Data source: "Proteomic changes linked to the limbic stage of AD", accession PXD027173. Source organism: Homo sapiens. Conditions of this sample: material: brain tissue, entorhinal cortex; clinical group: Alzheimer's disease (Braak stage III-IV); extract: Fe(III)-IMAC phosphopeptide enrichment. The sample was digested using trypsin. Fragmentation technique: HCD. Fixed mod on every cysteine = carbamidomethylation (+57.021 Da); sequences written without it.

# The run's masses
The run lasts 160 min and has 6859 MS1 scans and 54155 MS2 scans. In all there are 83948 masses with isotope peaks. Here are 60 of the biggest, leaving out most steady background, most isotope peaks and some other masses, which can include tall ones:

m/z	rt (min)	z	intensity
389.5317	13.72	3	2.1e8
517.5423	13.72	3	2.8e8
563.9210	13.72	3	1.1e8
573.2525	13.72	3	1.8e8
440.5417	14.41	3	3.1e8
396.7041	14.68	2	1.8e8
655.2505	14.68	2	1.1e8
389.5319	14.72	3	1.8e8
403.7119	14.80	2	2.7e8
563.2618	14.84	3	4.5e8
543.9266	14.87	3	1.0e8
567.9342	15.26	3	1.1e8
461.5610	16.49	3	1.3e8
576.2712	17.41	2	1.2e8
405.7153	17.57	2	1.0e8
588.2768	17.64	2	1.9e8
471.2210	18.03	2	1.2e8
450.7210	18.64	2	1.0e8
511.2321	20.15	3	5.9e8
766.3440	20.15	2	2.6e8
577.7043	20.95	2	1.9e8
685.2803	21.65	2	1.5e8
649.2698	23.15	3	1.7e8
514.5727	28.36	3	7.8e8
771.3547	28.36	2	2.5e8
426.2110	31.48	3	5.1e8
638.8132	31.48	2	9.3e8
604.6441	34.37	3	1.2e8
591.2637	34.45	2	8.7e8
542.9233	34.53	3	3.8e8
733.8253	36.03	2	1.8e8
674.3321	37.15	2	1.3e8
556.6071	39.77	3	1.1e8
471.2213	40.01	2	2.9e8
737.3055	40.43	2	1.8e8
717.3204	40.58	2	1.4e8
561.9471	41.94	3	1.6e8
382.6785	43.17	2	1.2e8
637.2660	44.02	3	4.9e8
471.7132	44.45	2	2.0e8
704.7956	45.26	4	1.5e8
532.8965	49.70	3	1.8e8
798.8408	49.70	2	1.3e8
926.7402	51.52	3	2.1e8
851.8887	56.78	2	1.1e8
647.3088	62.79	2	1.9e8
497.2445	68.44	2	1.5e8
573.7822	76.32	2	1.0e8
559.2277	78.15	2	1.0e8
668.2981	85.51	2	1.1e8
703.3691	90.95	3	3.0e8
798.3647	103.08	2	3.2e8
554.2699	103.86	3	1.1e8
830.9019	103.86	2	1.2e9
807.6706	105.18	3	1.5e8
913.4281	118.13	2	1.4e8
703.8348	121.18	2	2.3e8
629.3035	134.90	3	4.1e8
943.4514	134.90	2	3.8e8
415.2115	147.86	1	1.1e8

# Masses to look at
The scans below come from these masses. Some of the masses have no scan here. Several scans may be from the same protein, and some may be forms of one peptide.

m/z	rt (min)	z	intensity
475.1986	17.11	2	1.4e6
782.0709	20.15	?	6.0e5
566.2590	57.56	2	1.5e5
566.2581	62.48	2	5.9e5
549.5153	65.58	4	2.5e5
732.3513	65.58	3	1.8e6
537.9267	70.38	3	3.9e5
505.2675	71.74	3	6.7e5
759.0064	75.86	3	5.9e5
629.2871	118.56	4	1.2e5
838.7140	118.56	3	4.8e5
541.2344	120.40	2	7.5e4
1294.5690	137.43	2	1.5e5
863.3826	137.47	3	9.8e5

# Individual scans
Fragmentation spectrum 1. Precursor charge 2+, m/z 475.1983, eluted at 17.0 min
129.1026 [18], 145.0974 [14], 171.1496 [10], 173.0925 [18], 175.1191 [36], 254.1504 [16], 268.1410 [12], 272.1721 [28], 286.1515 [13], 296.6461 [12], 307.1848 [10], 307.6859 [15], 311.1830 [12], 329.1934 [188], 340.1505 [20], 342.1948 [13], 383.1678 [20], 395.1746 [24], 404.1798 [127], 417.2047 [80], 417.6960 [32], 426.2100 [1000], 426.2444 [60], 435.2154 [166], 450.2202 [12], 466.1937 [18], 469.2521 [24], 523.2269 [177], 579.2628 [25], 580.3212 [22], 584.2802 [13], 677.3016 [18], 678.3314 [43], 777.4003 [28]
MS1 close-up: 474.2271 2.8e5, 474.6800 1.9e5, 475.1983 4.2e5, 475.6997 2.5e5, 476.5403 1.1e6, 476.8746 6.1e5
Labelled peaks: 175.1191 is y(1) +R; 329.1934 is y(3) +PG; 268.1410 is b(2) +[-17.0265]-QR; 383.1678 is b(3) +D; 311.1830 is y(3)-H2O; 469.2521 is y(5)-H3PO4; 584.2802 is y(6)-H3PO4; 523.2269 is b(5)-H3PO4; 677.3016 is b(7)-H3PO4; 426.2100 is prec-H3PO4(2+); 466.1937 is prec-H2O(2+)
Leading candidate: [-17.0265]-QRDAS[+79.9663]PGR
Confidence: confident
Other possibilities: none close

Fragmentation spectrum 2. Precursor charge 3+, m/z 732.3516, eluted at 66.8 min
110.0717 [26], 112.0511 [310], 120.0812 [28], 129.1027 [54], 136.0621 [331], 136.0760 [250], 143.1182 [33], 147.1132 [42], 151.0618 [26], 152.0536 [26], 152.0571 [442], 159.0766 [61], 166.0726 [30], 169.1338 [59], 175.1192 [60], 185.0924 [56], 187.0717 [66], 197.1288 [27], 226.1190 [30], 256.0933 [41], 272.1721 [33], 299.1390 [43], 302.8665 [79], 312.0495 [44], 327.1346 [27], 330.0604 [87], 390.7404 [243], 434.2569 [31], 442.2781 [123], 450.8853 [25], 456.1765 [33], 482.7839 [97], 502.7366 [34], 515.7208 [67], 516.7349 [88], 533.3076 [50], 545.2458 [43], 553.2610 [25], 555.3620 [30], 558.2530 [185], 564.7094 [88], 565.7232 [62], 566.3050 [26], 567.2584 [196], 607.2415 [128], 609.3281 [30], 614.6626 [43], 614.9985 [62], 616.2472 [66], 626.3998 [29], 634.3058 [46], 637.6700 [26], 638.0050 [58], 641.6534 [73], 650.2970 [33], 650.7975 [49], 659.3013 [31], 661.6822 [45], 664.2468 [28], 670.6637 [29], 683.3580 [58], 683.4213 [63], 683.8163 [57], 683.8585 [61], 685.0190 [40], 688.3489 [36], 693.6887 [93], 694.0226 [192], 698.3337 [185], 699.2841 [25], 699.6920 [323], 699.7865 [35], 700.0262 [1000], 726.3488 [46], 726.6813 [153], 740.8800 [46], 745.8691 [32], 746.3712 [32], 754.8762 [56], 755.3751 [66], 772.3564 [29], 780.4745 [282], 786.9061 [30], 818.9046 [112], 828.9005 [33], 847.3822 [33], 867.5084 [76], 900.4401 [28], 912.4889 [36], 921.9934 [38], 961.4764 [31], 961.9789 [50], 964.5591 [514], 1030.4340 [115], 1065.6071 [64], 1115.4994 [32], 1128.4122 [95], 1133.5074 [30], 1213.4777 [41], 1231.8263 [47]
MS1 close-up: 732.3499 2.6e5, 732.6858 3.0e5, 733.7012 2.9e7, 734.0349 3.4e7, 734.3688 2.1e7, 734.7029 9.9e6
Labelled peaks: 175.1192 is y(1) +R; 442.2781 is y(4) +PLG; 555.3620 is y(5) +L; 626.3998 is y(6) +A; 683.4213 is y(7) +G; 780.4745 is y(8) +P; 390.7404 is y(8)(2+); 867.5084 is y(9) +S; 434.2569 is y(9)(2+); 964.5591 is y(10) +P; 482.7839 is y(10)(2+); 1065.6071 is y(11) +T; 533.3076 is y(11)(2+); 961.4764 is y(19)(2+); 187.0717 is b(2) +DA; 565.7232 is b(11)(2+); 616.2472 is b(12)(2+) +T; 912.4889 is y(19)-H3PO4(2+); 256.0933 is b(3)-H2O; 567.2584 is b(6)-NH3; 847.3822 is b(9)-H3PO4; 516.7349 is b(11)-H3PO4(2+); 1133.5074 is b(12)-H3PO4; 1213.4777 is b(12)-H2O; 607.2415 is b(12)-H2O(2+); 659.3013 is b(14)-H3PO4(2+); 699.2841 is b(14)-H2O(2+); 961.9789 is b(21)-H3PO4(2+); 159.0766 is a(2); 699.6920 is prec-H3PO4(3+); 726.3488 is prec-H2O(3+); 726.6813 is prec-NH3(3+); 226.1190 is internal PGA; 110.0717 is imm H; 699.7865 is b(14)-H2O(2+) isotope
Leading candidate: DASPGRGS[+79.9663]HGQTPSPGALPLGR
Confidence: likely
Other possibilities: DAS[+79.9663]PGRGSHGQTPSPGALPLGR (unlikely)
The fragments leave the site open.

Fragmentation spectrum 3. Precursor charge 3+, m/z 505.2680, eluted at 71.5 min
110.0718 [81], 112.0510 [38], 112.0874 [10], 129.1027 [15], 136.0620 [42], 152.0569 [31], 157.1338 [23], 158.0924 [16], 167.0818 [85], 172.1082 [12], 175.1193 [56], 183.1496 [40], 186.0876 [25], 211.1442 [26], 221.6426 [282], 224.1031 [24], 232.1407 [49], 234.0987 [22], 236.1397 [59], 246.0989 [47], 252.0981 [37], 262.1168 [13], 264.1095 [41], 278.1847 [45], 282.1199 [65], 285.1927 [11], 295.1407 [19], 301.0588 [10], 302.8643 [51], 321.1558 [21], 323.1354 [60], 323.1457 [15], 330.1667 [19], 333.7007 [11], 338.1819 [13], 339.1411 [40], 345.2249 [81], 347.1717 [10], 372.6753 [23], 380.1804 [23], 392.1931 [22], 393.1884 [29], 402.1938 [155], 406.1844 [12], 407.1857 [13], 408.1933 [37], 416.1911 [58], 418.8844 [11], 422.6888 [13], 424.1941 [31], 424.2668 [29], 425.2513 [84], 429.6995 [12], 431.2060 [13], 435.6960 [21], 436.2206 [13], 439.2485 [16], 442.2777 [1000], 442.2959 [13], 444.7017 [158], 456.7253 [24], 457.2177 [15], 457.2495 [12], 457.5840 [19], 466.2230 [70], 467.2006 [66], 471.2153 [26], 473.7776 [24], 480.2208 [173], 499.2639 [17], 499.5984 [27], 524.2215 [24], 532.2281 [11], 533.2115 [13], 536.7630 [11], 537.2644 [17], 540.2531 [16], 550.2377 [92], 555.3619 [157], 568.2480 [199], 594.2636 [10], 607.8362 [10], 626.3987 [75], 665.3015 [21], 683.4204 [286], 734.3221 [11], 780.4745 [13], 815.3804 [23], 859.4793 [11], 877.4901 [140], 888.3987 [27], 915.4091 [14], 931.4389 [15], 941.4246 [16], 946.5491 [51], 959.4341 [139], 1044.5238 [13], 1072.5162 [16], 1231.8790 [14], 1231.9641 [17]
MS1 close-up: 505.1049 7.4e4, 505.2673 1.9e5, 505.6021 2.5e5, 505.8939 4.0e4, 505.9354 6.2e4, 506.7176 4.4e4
Labelled peaks: 175.1193 is y(1) +R; 232.1407 is y(2) +G; 345.2249 is y(3) +L; 442.2777 is y(4) +P; 221.6426 is y(4)(2+); 555.3619 is y(5) +L; 278.1847 is y(5)(2+); 626.3987 is y(6) +A; 683.4204 is y(7) +G; 780.4745 is y(8) +P; 425.2513 is y(9)(2+) +S[-18.0106]; 946.5491 is y(10) +P; 473.7776 is y(10)(2+); 457.2495 is y(14)(3+); 282.1199 is b(3) +GSH; 339.1411 is b(4) +G; 467.2006 is b(5) +Q; 568.2480 is b(6) +T; 665.3015 is b(7) +P; 734.3221 is b(8) +S[-18.0106]; 416.1911 is b(9)(2+) +P; 888.3987 is b(10) +G; 444.7017 is b(10)(2+); 959.4341 is b(11) +A; 480.2208 is b(11)(2+); 1072.5162 is b(12) +L; 536.7630 is b(12)(2+); 158.0924 is y(1)-NH3; 424.2668 is y(4)-H2O; 333.7007 is y(7)-NH3(2+); 607.8362 is y(13)-H2O(2+); 264.1095 is b(3)-H2O; 550.2377 is b(6)-H2O; 407.1857 is b(9)-H2O(2+); 435.6960 is b(10)-H2O(2+); 941.4246 is b(11)-H2O; 471.2153 is b(11)-H2O(2+); 540.2531 is a(6); 931.4389 is a(11); 1044.5238 is a(12); 499.2639 is prec-H2O(3+); 167.0818 is internal PS[-18.0106]; 183.1496 is internal LP-CO; 186.0876 is internal GQ; 211.1442 is internal LP; 224.1031 is internal S[-18.0106]PG; 295.1407 is internal S[-18.0106]PGA; 321.1558 is internal PS[-18.0106]PG; 323.1457 is internal HGQ; 392.1931 is internal PS[-18.0106]PGA; 424.1941 is internal HGQT; 110.0718 is imm H; 112.0874 is imm R-NH3; 457.5840 is y(14)(3+) isotope; 499.5984 is prec-H2O(3+) isotope
Leading candidate: GSHGQTPS[-18.0106]PGALPLGR
Confidence: probable
Other possibilities: none close

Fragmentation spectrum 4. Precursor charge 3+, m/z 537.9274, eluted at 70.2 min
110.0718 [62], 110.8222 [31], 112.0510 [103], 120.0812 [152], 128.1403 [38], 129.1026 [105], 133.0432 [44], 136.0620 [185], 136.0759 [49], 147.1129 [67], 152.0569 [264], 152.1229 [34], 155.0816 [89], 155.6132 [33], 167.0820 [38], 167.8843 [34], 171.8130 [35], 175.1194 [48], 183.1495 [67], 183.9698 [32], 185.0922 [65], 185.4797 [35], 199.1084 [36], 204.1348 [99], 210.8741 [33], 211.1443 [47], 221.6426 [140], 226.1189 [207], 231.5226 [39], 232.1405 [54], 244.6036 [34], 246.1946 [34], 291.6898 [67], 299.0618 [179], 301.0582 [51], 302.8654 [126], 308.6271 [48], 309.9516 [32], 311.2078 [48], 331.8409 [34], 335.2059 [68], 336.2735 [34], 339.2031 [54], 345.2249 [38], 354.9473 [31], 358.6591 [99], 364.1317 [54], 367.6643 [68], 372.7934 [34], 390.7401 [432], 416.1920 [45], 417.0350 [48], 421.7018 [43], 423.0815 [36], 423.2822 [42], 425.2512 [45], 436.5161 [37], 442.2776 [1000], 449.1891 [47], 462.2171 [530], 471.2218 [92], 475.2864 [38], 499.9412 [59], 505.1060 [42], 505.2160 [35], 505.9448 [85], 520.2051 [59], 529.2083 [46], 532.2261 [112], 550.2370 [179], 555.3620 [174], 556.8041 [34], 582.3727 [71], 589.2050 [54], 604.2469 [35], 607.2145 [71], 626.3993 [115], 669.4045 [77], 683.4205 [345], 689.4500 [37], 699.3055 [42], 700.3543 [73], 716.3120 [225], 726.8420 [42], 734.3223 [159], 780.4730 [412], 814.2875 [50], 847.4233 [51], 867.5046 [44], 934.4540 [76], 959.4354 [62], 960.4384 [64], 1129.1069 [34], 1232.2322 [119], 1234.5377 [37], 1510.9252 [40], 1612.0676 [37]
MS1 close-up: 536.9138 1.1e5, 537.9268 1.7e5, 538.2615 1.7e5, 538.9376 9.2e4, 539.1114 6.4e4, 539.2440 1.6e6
Against scan 3, this peptide measures about 97.98 Da heavier. Recurring here: that scan's y(2), y(3), y(4), y(4)(2+), y(5), y(6), y(7) and y(8). Moved by the same mass, divided by the ion's charge: that scan's b(11)(2+) to 529.2083.
Labelled peaks: 175.1194 is y(1) +R; 232.1405 is y(2) +G; 345.2249 is y(3) +L; 442.2776 is y(4) +P; 221.6426 is y(4)(2+); 555.3620 is y(5) +L; 626.3993 is y(6) +A; 683.4205 is y(7) +G; 780.4730 is y(8) +P; 390.7401 is y(8)(2+); 867.5046 is y(9) +S; 529.2083 is b(11)(2+); 425.2512 is y(4)-NH3; 449.1891 is b(5)-H2O; 550.2370 is b(6)-H3PO4; 364.1317 is b(7)-H2O(2+); 734.3223 is b(8)-H3PO4; 814.2875 is b(8)-H2O; 367.6643 is b(8)-H3PO4(2+); 416.1920 is b(9)-H3PO4(2+); 959.4354 is b(11)-H3PO4; 520.2051 is b(11)-H2O(2+); 155.0816 is internal PG; 167.0820 is internal PS-H2O; 183.1495 is internal LP-CO; 185.0922 is internal PS; 211.1443 is internal LP; 226.1189 is internal PGA; 339.2031 is internal PGAL; 110.0718 is imm H; 960.4384 is b(11)-H3PO4 isotope
Leading candidate: GSHGQT[+79.9663]PSPGALPLGR
Confidence: probable
Other possibilities: GS[+79.9663]HGQTPSPGALPLGR (unlikely)
The fragments leave the site open.

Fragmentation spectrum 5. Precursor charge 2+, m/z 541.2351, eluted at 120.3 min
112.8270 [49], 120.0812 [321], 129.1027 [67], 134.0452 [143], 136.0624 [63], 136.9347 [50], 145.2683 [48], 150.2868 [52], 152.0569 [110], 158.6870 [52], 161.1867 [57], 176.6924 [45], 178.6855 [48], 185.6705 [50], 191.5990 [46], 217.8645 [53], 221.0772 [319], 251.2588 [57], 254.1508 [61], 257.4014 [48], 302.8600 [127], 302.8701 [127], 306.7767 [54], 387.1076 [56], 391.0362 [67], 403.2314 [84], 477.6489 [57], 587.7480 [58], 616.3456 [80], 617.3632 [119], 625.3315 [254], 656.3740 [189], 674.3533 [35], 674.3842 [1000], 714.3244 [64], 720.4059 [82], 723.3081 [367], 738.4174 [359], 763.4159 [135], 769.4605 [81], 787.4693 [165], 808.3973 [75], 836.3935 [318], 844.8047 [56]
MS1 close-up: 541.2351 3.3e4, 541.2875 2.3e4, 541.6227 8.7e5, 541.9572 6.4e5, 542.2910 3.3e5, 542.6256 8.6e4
Labelled peaks: 134.0452 is y(1) +D; 221.0772 is y(2) +S; 714.3244 is b(6); 616.3456 is b(6)-H3PO4; 763.4159 is b(7)-H3PO4; 120.0812 is imm F
Leading candidate: KSFAS[+79.9663]LFSD
Confidence: possible
Other possibilities: KS[+79.9663]FASLFSD (unlikely)
The fragments leave the site open.

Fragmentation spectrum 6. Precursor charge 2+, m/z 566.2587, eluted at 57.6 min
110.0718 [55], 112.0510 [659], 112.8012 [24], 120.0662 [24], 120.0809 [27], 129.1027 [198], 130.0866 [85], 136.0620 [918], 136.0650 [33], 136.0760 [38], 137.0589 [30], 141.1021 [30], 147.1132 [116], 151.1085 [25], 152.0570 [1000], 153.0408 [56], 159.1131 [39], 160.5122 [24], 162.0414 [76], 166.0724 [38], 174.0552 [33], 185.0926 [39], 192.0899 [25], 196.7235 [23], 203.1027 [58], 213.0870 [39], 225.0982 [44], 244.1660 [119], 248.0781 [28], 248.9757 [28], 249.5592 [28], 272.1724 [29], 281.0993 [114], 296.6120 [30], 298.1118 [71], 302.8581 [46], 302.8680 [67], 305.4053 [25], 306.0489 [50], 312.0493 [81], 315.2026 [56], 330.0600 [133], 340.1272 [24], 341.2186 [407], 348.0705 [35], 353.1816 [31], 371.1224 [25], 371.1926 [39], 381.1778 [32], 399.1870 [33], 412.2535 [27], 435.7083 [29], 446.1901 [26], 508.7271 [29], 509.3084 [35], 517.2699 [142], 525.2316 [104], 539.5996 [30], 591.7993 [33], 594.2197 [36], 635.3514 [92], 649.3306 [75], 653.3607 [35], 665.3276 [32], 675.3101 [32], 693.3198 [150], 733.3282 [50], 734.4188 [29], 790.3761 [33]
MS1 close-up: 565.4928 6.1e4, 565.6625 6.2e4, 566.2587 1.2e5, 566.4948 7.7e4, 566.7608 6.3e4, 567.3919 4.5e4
Labelled peaks: 147.1132 is y(1) +K; 244.1660 is y(2) +P; 341.2186 is y(3) +P; 412.2535 is y(4) +A; 509.3084 is y(5) +P; 733.3282 is y(7) +S[+79.9663]G; 213.0870 is b(2) +[-17.0265]-QT; 399.1870 is b(4) +SV; 129.1027 is y(1)-H2O; 130.0866 is y(1)-NH3; 635.3514 is y(7)-H3PO4; 734.4188 is y(8)-H3PO4; 381.1778 is b(4)-H2O; 525.2316 is b(6)-H3PO4; 693.3198 is b(8)-H3PO4; 790.3761 is b(9)-H3PO4; 185.0926 is a(2); 371.1926 is a(4); 517.2699 is prec-H3PO4(2+)
Leading candidate: [-17.0265]-QTSVS[+79.9663]GPAPPK
Confidence: confident
Other possibilities: none close

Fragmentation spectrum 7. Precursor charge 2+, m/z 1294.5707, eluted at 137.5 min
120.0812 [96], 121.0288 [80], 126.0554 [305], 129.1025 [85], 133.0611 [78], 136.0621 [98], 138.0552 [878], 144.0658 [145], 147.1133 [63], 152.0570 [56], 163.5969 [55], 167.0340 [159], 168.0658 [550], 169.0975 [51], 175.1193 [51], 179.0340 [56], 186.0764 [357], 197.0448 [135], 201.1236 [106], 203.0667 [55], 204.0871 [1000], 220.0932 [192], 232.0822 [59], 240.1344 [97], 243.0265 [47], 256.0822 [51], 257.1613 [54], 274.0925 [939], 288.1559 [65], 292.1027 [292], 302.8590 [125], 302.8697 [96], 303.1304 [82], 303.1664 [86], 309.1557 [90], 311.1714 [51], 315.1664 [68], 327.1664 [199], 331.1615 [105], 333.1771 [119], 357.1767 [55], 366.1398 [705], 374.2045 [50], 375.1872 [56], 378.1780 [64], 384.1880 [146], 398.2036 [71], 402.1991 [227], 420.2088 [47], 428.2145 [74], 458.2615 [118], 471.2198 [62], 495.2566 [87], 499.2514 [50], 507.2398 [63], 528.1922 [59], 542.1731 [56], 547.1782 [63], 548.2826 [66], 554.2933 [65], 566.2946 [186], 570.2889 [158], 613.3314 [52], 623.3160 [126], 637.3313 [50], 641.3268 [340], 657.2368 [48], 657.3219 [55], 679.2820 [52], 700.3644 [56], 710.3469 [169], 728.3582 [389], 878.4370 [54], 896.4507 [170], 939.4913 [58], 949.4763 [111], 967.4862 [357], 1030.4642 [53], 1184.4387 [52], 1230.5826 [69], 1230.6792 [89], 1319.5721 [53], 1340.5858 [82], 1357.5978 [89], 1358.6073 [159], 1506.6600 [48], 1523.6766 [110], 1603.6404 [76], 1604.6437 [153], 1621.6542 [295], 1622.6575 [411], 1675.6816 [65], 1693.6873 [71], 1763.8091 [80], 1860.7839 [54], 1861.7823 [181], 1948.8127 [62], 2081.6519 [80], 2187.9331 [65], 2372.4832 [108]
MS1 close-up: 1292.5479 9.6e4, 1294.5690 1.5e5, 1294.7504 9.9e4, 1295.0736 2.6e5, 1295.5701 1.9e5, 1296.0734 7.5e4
Labelled peaks: 133.0611 is y(1) +N; 220.0932 is y(2) +S; 333.1771 is y(3) +L; 420.2088 is y(4) +S; 507.2398 is y(5) +S; 1357.5978 is y(15); 1621.6542 is y(17) +PS[+79.9663]; 1860.7839 is y(20) +PAA; 331.1615 is b(4); 402.1991 is b(5) +A; 499.2514 is b(6) +P; 570.2889 is b(7) +A; 641.3268 is b(8) +A; 728.3582 is b(9) +S; 896.4507 is b(11) +PA; 967.4862 is b(12) +A; 203.0667 is y(2)-NH3; 315.1664 is y(3)-H2O; 1340.5858 is y(15)-NH3; 1523.6766 is y(17)-H3PO4; 1603.6404 is y(17)-H2O; 384.1880 is b(5)-H2O; 623.3160 is b(8)-H2O; 710.3469 is b(9)-H2O; 878.4370 is b(11)-H2O; 949.4763 is b(12)-H2O; 303.1664 is a(4); 374.2045 is a(5); 613.3314 is a(8); 700.3644 is a(9); 939.4913 is a(12); 240.1344 is internal APA; 288.1559 is internal SSL; 311.1714 is internal APAA; 327.1664 is internal PAAS; 375.1872 is internal SSLS; 495.2566 is internal PAASPA; 120.0812 is imm F; 1622.6575 is y(17) isotope
Leading candidate: SSGVAPAASPAAPS[+79.9663]PGSSGGGGFFSSLSN
Confidence: probable
Other possibilities: none close

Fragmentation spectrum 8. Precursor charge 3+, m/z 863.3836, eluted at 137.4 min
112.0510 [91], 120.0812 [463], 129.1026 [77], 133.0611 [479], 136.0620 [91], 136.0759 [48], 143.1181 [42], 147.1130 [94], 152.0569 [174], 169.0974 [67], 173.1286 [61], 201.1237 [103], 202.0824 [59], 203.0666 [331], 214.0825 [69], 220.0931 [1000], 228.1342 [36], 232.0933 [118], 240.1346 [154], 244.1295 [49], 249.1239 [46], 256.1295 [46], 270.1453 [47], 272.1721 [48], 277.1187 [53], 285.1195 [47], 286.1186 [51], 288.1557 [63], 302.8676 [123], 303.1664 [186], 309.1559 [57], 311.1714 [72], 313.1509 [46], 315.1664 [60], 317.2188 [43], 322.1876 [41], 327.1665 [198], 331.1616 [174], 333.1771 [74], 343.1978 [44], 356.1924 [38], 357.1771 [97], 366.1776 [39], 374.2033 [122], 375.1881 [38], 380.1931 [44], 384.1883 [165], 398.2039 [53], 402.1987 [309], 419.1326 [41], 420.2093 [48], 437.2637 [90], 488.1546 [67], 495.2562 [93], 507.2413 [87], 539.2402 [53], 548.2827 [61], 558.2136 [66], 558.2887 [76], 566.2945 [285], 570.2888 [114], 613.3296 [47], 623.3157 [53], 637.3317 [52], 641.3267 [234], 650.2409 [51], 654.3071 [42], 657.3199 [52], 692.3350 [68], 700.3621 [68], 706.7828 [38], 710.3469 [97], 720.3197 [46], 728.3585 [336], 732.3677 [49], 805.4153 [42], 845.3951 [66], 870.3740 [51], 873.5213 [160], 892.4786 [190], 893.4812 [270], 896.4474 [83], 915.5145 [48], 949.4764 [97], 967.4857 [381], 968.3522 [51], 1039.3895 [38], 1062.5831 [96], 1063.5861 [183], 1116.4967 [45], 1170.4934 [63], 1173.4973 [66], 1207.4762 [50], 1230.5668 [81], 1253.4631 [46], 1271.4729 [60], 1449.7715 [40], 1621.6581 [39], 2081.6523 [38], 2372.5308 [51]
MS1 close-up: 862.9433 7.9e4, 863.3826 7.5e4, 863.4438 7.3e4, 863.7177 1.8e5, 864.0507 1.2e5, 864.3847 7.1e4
The same neutral mass as scan 7, in a different charge state and at about the same time. Recurring here: that scan's b(11), b(12), y(1), y(2), y(3), y(4), y(5) and y(17).
Labelled peaks: 133.0611 is y(1) +N; 220.0931 is y(2) +S; 333.1771 is y(3) +L; 420.2093 is y(4) +S; 507.2413 is y(5) +S; 654.3071 is y(6) +F; 1116.4967 is y(12); 1621.6581 is y(17); 232.0933 is b(3) +SSG; 331.1616 is b(4) +V; 402.1987 is b(5) +A; 570.2888 is b(7) +PA; 641.3267 is b(8) +A; 728.3585 is b(9) +S; 896.4474 is b(11) +PA; 967.4857 is b(12) +A; 202.0824 is y(2)-H2O; 203.0666 is y(2)-NH3; 315.1664 is y(3)-H2O; 214.0825 is b(3)-H2O; 313.1509 is b(4)-H2O; 384.1883 is b(5)-H2O; 623.3157 is b(8)-H2O; 710.3469 is b(9)-H2O; 949.4764 is b(12)-H2O; 303.1664 is a(4); 374.2033 is a(5); 613.3296 is a(8); 700.3621 is a(9); 169.0974 is internal AP; 173.1286 is internal SL-CO; 201.1237 is internal SL; 228.1342 is internal GVA; 240.1346 is internal APA; 244.1295 is internal SGV; 256.1295 is internal ASP; 270.1453 is internal SSL-H2O; 288.1557 is internal SSL; 311.1714 is internal APAA; 327.1665 is internal PAAS; 375.1881 is internal SSLS; 419.1326 is internal PS[+79.9663]PG; 495.2562 is internal PAASPA; 120.0812 is imm F
Leading candidate: SSGVAPAASPAAPS[+79.9663]PGSSGGGGFFSSLSN
Confidence: likely
Other possibilities: SSGVAPAASPAAPSPGS[+79.9663]SGGGGFFSSLSN (unlikely); SSGVAPAASPAAPSPGSS[+79.9663]GGGGFFSSLSN (unlikely)
The fragments leave the site open.

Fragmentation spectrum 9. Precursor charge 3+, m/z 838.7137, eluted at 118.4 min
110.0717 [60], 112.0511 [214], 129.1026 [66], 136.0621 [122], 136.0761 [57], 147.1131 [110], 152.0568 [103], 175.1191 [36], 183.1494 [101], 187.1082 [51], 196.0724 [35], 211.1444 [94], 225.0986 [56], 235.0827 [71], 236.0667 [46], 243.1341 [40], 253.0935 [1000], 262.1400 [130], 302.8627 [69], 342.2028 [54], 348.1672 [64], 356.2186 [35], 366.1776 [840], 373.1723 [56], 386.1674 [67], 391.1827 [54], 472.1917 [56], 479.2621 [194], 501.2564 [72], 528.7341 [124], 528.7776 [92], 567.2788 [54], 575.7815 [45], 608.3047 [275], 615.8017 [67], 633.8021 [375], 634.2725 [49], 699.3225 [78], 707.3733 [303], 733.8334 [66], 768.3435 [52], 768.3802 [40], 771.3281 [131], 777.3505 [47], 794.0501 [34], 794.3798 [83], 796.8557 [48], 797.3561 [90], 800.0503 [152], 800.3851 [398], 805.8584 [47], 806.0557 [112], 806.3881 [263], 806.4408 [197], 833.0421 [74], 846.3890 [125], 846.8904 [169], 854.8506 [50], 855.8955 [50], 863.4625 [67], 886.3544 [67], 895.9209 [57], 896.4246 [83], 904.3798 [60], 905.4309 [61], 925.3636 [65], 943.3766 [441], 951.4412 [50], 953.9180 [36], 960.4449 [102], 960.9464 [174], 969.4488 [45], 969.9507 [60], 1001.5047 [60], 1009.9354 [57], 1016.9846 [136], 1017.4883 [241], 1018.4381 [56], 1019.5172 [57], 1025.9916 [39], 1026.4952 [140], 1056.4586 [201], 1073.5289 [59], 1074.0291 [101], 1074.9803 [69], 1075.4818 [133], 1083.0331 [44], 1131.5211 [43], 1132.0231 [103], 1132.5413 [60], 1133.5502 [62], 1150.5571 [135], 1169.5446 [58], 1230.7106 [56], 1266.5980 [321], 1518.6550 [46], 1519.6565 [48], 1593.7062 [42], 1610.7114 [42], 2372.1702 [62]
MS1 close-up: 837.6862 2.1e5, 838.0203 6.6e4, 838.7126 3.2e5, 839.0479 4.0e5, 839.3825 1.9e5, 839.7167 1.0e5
Labelled peaks: 147.1131 is y(1) +K; 262.1400 is y(2) +D; 391.1827 is y(3) +E; 634.2725 is y(5) +QD; 771.3281 is y(6) +H; 386.1674 is y(6)(2+); 886.3544 is y(7) +D; 943.3766 is y(8) +G; 472.1917 is y(8)(2+); 1056.4586 is y(9) +I; 528.7341 is y(9)(2+); 1169.5446 is y(10) +L; 1266.5980 is y(11) +P; 633.8021 is y(11)(2+); 699.3225 is y(12)(2+) +M; 854.8506 is y(15)(2+) +GSS[+79.9663]; 904.3798 is y(16)(2+) +V; 953.9180 is y(17)(2+) +V; 1018.4381 is y(18)(2+) +E; 1074.9803 is y(19)(2+) +I; 1131.5211 is y(20)(2+) +I; 253.0935 is b(2) +DH; 366.1776 is b(3) +I; 479.2621 is b(4) +I; 608.3047 is b(5) +E; 707.3733 is b(6) +V; 806.4408 is b(7) +V; 863.4625 is b(8) +G; 129.1026 is y(1)-H2O; 373.1723 is y(3)-H2O; 925.3636 is y(8)-H2O; 733.8334 is y(13)-H3PO4(2+); 777.3505 is y(14)-H3PO4(2+); 1610.7114 is y(15)-H3PO4; 805.8584 is y(15)-H3PO4(2+); 969.4488 is y(18)-H3PO4(2+); 1025.9916 is y(19)-H3PO4(2+); 235.0827 is b(2)-H2O; 348.1672 is b(3)-H2O; 1019.5172 is b(10)-H3PO4; 1150.5571 is b(11)-H3PO4; 575.7815 is b(11)-H3PO4(2+); 225.0986 is a(2); 806.0557 is prec-H3PO4(3+); 833.0421 is prec-NH3(3+); 183.1494 is internal PL-CO; 211.1444 is internal PL; 243.1341 is internal IE; 342.2028 is internal IEV; 356.2186 is internal IIE; 110.0717 is imm H; 806.3881 is prec-H3PO4(3+) isotope; 969.9507 is y(18)-H3PO4(2+) isotope; 1075.4818 is y(19)(2+) isotope; 1132.0231 is y(20)(2+) isotope
Leading candidate: DHIIEVVGSS[+79.9663]MPLIGDHQDEDK
Confidence: probable
Other possibilities: DHIIEVVGS[+79.9663]SMPLIGDHQDEDK (unlikely)
The fragments leave the site open.

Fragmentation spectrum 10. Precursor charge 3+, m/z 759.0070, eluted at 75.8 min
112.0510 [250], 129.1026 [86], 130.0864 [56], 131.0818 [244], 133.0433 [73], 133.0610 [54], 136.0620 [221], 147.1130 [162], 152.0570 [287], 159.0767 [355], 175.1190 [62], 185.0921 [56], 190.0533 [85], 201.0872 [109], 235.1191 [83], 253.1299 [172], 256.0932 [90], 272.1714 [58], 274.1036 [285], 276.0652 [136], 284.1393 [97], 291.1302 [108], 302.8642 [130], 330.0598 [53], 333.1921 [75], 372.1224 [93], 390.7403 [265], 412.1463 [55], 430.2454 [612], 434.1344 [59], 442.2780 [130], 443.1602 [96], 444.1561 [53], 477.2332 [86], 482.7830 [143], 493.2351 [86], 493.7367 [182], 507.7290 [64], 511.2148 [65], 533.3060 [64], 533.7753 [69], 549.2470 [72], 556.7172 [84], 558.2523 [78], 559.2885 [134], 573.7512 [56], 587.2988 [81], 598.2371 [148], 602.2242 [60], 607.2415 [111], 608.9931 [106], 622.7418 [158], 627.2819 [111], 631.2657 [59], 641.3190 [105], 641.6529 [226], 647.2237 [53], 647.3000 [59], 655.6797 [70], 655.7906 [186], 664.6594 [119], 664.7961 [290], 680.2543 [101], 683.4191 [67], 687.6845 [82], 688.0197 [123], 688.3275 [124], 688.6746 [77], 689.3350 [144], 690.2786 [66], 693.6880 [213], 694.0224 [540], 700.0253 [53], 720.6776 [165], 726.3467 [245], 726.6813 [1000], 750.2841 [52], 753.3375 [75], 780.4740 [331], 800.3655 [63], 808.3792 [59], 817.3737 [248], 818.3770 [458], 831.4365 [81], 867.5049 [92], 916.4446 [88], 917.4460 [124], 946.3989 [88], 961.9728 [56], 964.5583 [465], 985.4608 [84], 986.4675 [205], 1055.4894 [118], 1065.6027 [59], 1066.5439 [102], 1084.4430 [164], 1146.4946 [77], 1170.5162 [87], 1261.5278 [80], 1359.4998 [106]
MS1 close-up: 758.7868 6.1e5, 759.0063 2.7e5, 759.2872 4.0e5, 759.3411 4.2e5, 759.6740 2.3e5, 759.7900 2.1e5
Compared with scan 4, this peptide measures about 663.24 Da heavier. Recurring here: scan 4's y(1), y(4), y(7), y(8), y(8)(2+) and y(9).
Labelled peaks: 175.1190 is y(1) +R; 442.2780 is y(4) +PLG; 683.4191 is y(7) +GAL; 780.4740 is y(8) +P; 390.7403 is y(8)(2+); 867.5049 is y(9) +S; 964.5583 is y(10) +P; 482.7830 is y(10)(2+); 1065.6027 is y(11) +T; 533.3060 is y(11)(2+); 641.3190 is y(19)(3+); 256.0932 is b(3)-H3PO4; 647.2237 is b(6)-NH3; 556.7172 is b(11)-H3PO4(2+); 607.2415 is b(12)-H3PO4(2+); 159.0767 is a(2); 726.3467 is prec-H3PO4(3+); 753.3375 is prec-NH3(3+); 641.6529 is y(19)(3+) isotope
Leading candidate: DAS[+79.9663]PGRGS[+79.9663]HGQTPSPGALPLGR
Confidence: probable
Other possibilities: none close

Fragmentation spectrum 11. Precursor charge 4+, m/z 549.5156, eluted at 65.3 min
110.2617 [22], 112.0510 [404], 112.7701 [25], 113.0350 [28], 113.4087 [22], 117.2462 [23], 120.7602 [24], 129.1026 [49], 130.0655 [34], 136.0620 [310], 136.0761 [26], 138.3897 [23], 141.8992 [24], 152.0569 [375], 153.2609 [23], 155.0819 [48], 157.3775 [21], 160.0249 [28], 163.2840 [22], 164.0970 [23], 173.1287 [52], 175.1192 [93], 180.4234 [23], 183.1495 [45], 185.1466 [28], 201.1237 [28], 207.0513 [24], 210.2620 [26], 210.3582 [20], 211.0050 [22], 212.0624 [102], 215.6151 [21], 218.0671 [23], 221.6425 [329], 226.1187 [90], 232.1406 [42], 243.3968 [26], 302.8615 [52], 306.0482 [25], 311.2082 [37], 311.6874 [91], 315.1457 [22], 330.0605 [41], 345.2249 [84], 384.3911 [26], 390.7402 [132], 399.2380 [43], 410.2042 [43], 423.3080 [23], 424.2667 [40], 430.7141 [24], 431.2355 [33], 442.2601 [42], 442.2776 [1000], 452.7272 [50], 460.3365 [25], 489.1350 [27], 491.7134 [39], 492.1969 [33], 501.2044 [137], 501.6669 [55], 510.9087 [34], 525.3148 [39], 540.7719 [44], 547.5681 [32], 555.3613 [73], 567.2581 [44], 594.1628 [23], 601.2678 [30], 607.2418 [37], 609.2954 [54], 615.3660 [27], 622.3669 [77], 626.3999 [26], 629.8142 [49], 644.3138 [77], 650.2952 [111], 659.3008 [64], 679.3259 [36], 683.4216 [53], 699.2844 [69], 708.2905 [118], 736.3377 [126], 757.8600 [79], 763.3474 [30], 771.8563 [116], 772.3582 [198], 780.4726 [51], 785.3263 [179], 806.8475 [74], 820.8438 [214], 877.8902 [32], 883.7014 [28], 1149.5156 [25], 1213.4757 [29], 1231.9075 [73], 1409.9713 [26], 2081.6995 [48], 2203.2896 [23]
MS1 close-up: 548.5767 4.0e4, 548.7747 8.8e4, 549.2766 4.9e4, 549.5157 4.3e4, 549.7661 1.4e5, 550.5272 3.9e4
Against scan 10, the neutral mass is about 79.97 Da lighter. The peaks in common include scan 10's y(1), y(4), y(7), y(8) and y(8)(2+).
Labelled peaks: 175.1192 is y(1) +R; 232.1406 is y(2) +G; 345.2249 is y(3) +L; 442.2776 is y(4) +P; 221.6425 is y(4)(2+); 555.3613 is y(5) +L; 626.3999 is y(6) +A; 683.4216 is y(7) +G; 780.4726 is y(8) +P; 390.7402 is y(8)(2+); 708.2905 is b(14)(2+); 785.3263 is b(16)(2+) +PG; 820.8438 is b(17)(2+) +A; 547.5681 is b(17)(3+); 424.2667 is y(4)-H2O; 1213.4757 is b(12)-H2O; 567.2581 is b(12)-H3PO4(2+); 607.2418 is b(12)-H2O(2+); 659.3008 is b(14)-H3PO4(2+); 699.2844 is b(14)-H2O(2+); 736.3377 is b(16)-H3PO4(2+); 771.8563 is b(17)-H3PO4(2+); 155.0819 is internal PG; 226.1187 is internal PGA; 410.2042 is internal PSPGA; 772.3582 is b(17)-H3PO4(2+) isotope
Leading candidate: DAS[+79.9663]PGRGSHGQTPSPGALPLGR
Confidence: possible
Other possibilities: DASPGRGSHGQT[+79.9663]PSPGALPLGR (unlikely); DASPGRGS[+79.9663]HGQTPSPGALPLGR (unlikely)
The fragments leave the site open.

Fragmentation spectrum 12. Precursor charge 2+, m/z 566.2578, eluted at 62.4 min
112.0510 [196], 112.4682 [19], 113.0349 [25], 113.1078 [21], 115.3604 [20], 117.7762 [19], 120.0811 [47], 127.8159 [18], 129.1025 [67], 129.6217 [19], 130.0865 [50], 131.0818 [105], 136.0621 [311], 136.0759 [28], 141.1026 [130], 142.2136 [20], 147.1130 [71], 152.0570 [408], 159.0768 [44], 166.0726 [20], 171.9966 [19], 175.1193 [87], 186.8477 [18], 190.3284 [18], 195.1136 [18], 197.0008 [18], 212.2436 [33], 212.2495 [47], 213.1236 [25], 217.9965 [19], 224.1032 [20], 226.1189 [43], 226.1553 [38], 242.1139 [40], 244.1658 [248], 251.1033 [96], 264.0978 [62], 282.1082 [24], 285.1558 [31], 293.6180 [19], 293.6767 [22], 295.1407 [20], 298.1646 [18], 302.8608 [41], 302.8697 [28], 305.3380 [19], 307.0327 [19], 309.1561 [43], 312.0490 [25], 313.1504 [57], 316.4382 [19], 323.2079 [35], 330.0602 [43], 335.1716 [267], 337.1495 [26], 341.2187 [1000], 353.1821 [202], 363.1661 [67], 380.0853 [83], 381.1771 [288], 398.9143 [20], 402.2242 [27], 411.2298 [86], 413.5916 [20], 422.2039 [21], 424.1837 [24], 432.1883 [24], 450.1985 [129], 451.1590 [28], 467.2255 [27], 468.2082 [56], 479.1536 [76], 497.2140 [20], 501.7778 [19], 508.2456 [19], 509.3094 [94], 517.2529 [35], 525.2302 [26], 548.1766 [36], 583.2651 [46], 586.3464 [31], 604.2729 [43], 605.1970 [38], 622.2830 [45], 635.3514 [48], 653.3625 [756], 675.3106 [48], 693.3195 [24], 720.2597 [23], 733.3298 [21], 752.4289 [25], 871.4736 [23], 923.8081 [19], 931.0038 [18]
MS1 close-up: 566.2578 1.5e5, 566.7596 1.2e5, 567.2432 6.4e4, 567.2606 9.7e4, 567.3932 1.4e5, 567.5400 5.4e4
Same precursor as scan 6, but 5 min later. A modification may sit on another residue here, which would move the fragments between the two sites. Recurring here: scan 6's y(1), y(2), y(3) and y(5).
Labelled peaks: 147.1130 is y(1) +K; 244.1658 is y(2) +P; 341.2187 is y(3) +P; 509.3094 is y(5) +PA; 653.3625 is y(7) +SG; 752.4289 is y(8) +V; 380.0853 is b(3) +[-17.0265]-QTS[+79.9663]; 479.1536 is b(4) +V; 720.2597 is b(7) +SGP; 129.1025 is y(1)-H2O; 130.0865 is y(1)-NH3; 226.1553 is y(2)-H2O; 323.2079 is y(3)-H2O; 635.3514 is y(7)-H2O; 411.2298 is y(9)-H3PO4(2+); 282.1082 is b(3)-H3PO4; 381.1771 is b(4)-H3PO4; 468.2082 is b(5)-H3PO4; 548.1766 is b(5)-H2O; 525.2302 is b(6)-H3PO4; 605.1970 is b(6)-H2O; 622.2830 is b(7)-H3PO4; 693.3195 is b(8)-H3PO4; 451.1590 is a(4); 195.1136 is internal PP; 224.1032 is internal SGP-H2O; 226.1189 is internal GPA; 242.1139 is internal SGP; 313.1504 is internal SGPA
Leading candidate: [-17.0265]-QTS[+79.9663]VSGPAPPK
Confidence: likely
Other possibilities: [-17.0265]-QT[+79.9663]SVSGPAPPK (unlikely)
The fragments leave the site open.

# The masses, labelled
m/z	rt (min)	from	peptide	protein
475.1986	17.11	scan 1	[-17.0265]-QRDAS[+79.9663]PGR	SYN1
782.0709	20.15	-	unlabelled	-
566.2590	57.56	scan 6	[-17.0265]-QTSVS[+79.9663]GPAPPK	SYN1
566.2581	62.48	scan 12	[-17.0265]-QTS[+79.9663]VSGPAPPK (site uncertain)	SYN1
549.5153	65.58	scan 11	DAS[+79.9663]PGRGSHGQTPSPGALPLGR (site uncertain)	SYN1
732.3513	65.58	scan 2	DASPGRGS[+79.9663]HGQTPSPGALPLGR (site uncertain)	SYN1
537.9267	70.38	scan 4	GSHGQT[+79.9663]PSPGALPLGR (site uncertain)	SYN1
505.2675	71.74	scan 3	GSHGQTPS[-18.0106]PGALPLGR	SYN1
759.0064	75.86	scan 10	DAS[+79.9663]PGRGS[+79.9663]HGQTPSPGALPLGR	SYN1
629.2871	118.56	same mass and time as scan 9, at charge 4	DHIIEVVGSS[+79.9663]MPLIGDHQDEDK (site uncertain)	SYN1
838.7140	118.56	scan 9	DHIIEVVGSS[+79.9663]MPLIGDHQDEDK (site uncertain)	SYN1
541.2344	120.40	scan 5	KSFAS[+79.9663]LFSD (site uncertain)	SYN1 (or a close relative)
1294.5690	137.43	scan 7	SSGVAPAASPAAPS[+79.9663]PGSSGGGGFFSSLSN	SYN1
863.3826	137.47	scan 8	SSGVAPAASPAAPS[+79.9663]PGSSGGGGFFSSLSN (site uncertain)	SYN1

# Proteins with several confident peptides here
- Scans 1, 2, 3, 4, 5, 6, 7, 8, 9, 10, 11 and 12: 7 peptides of Synapsin-1 (SYN1, P17600). These scans cover residues 54-82, 382-403, 423-446, 566-576 and 697-705 of its 705 residues. 1 of the peptides could also come from a close relative.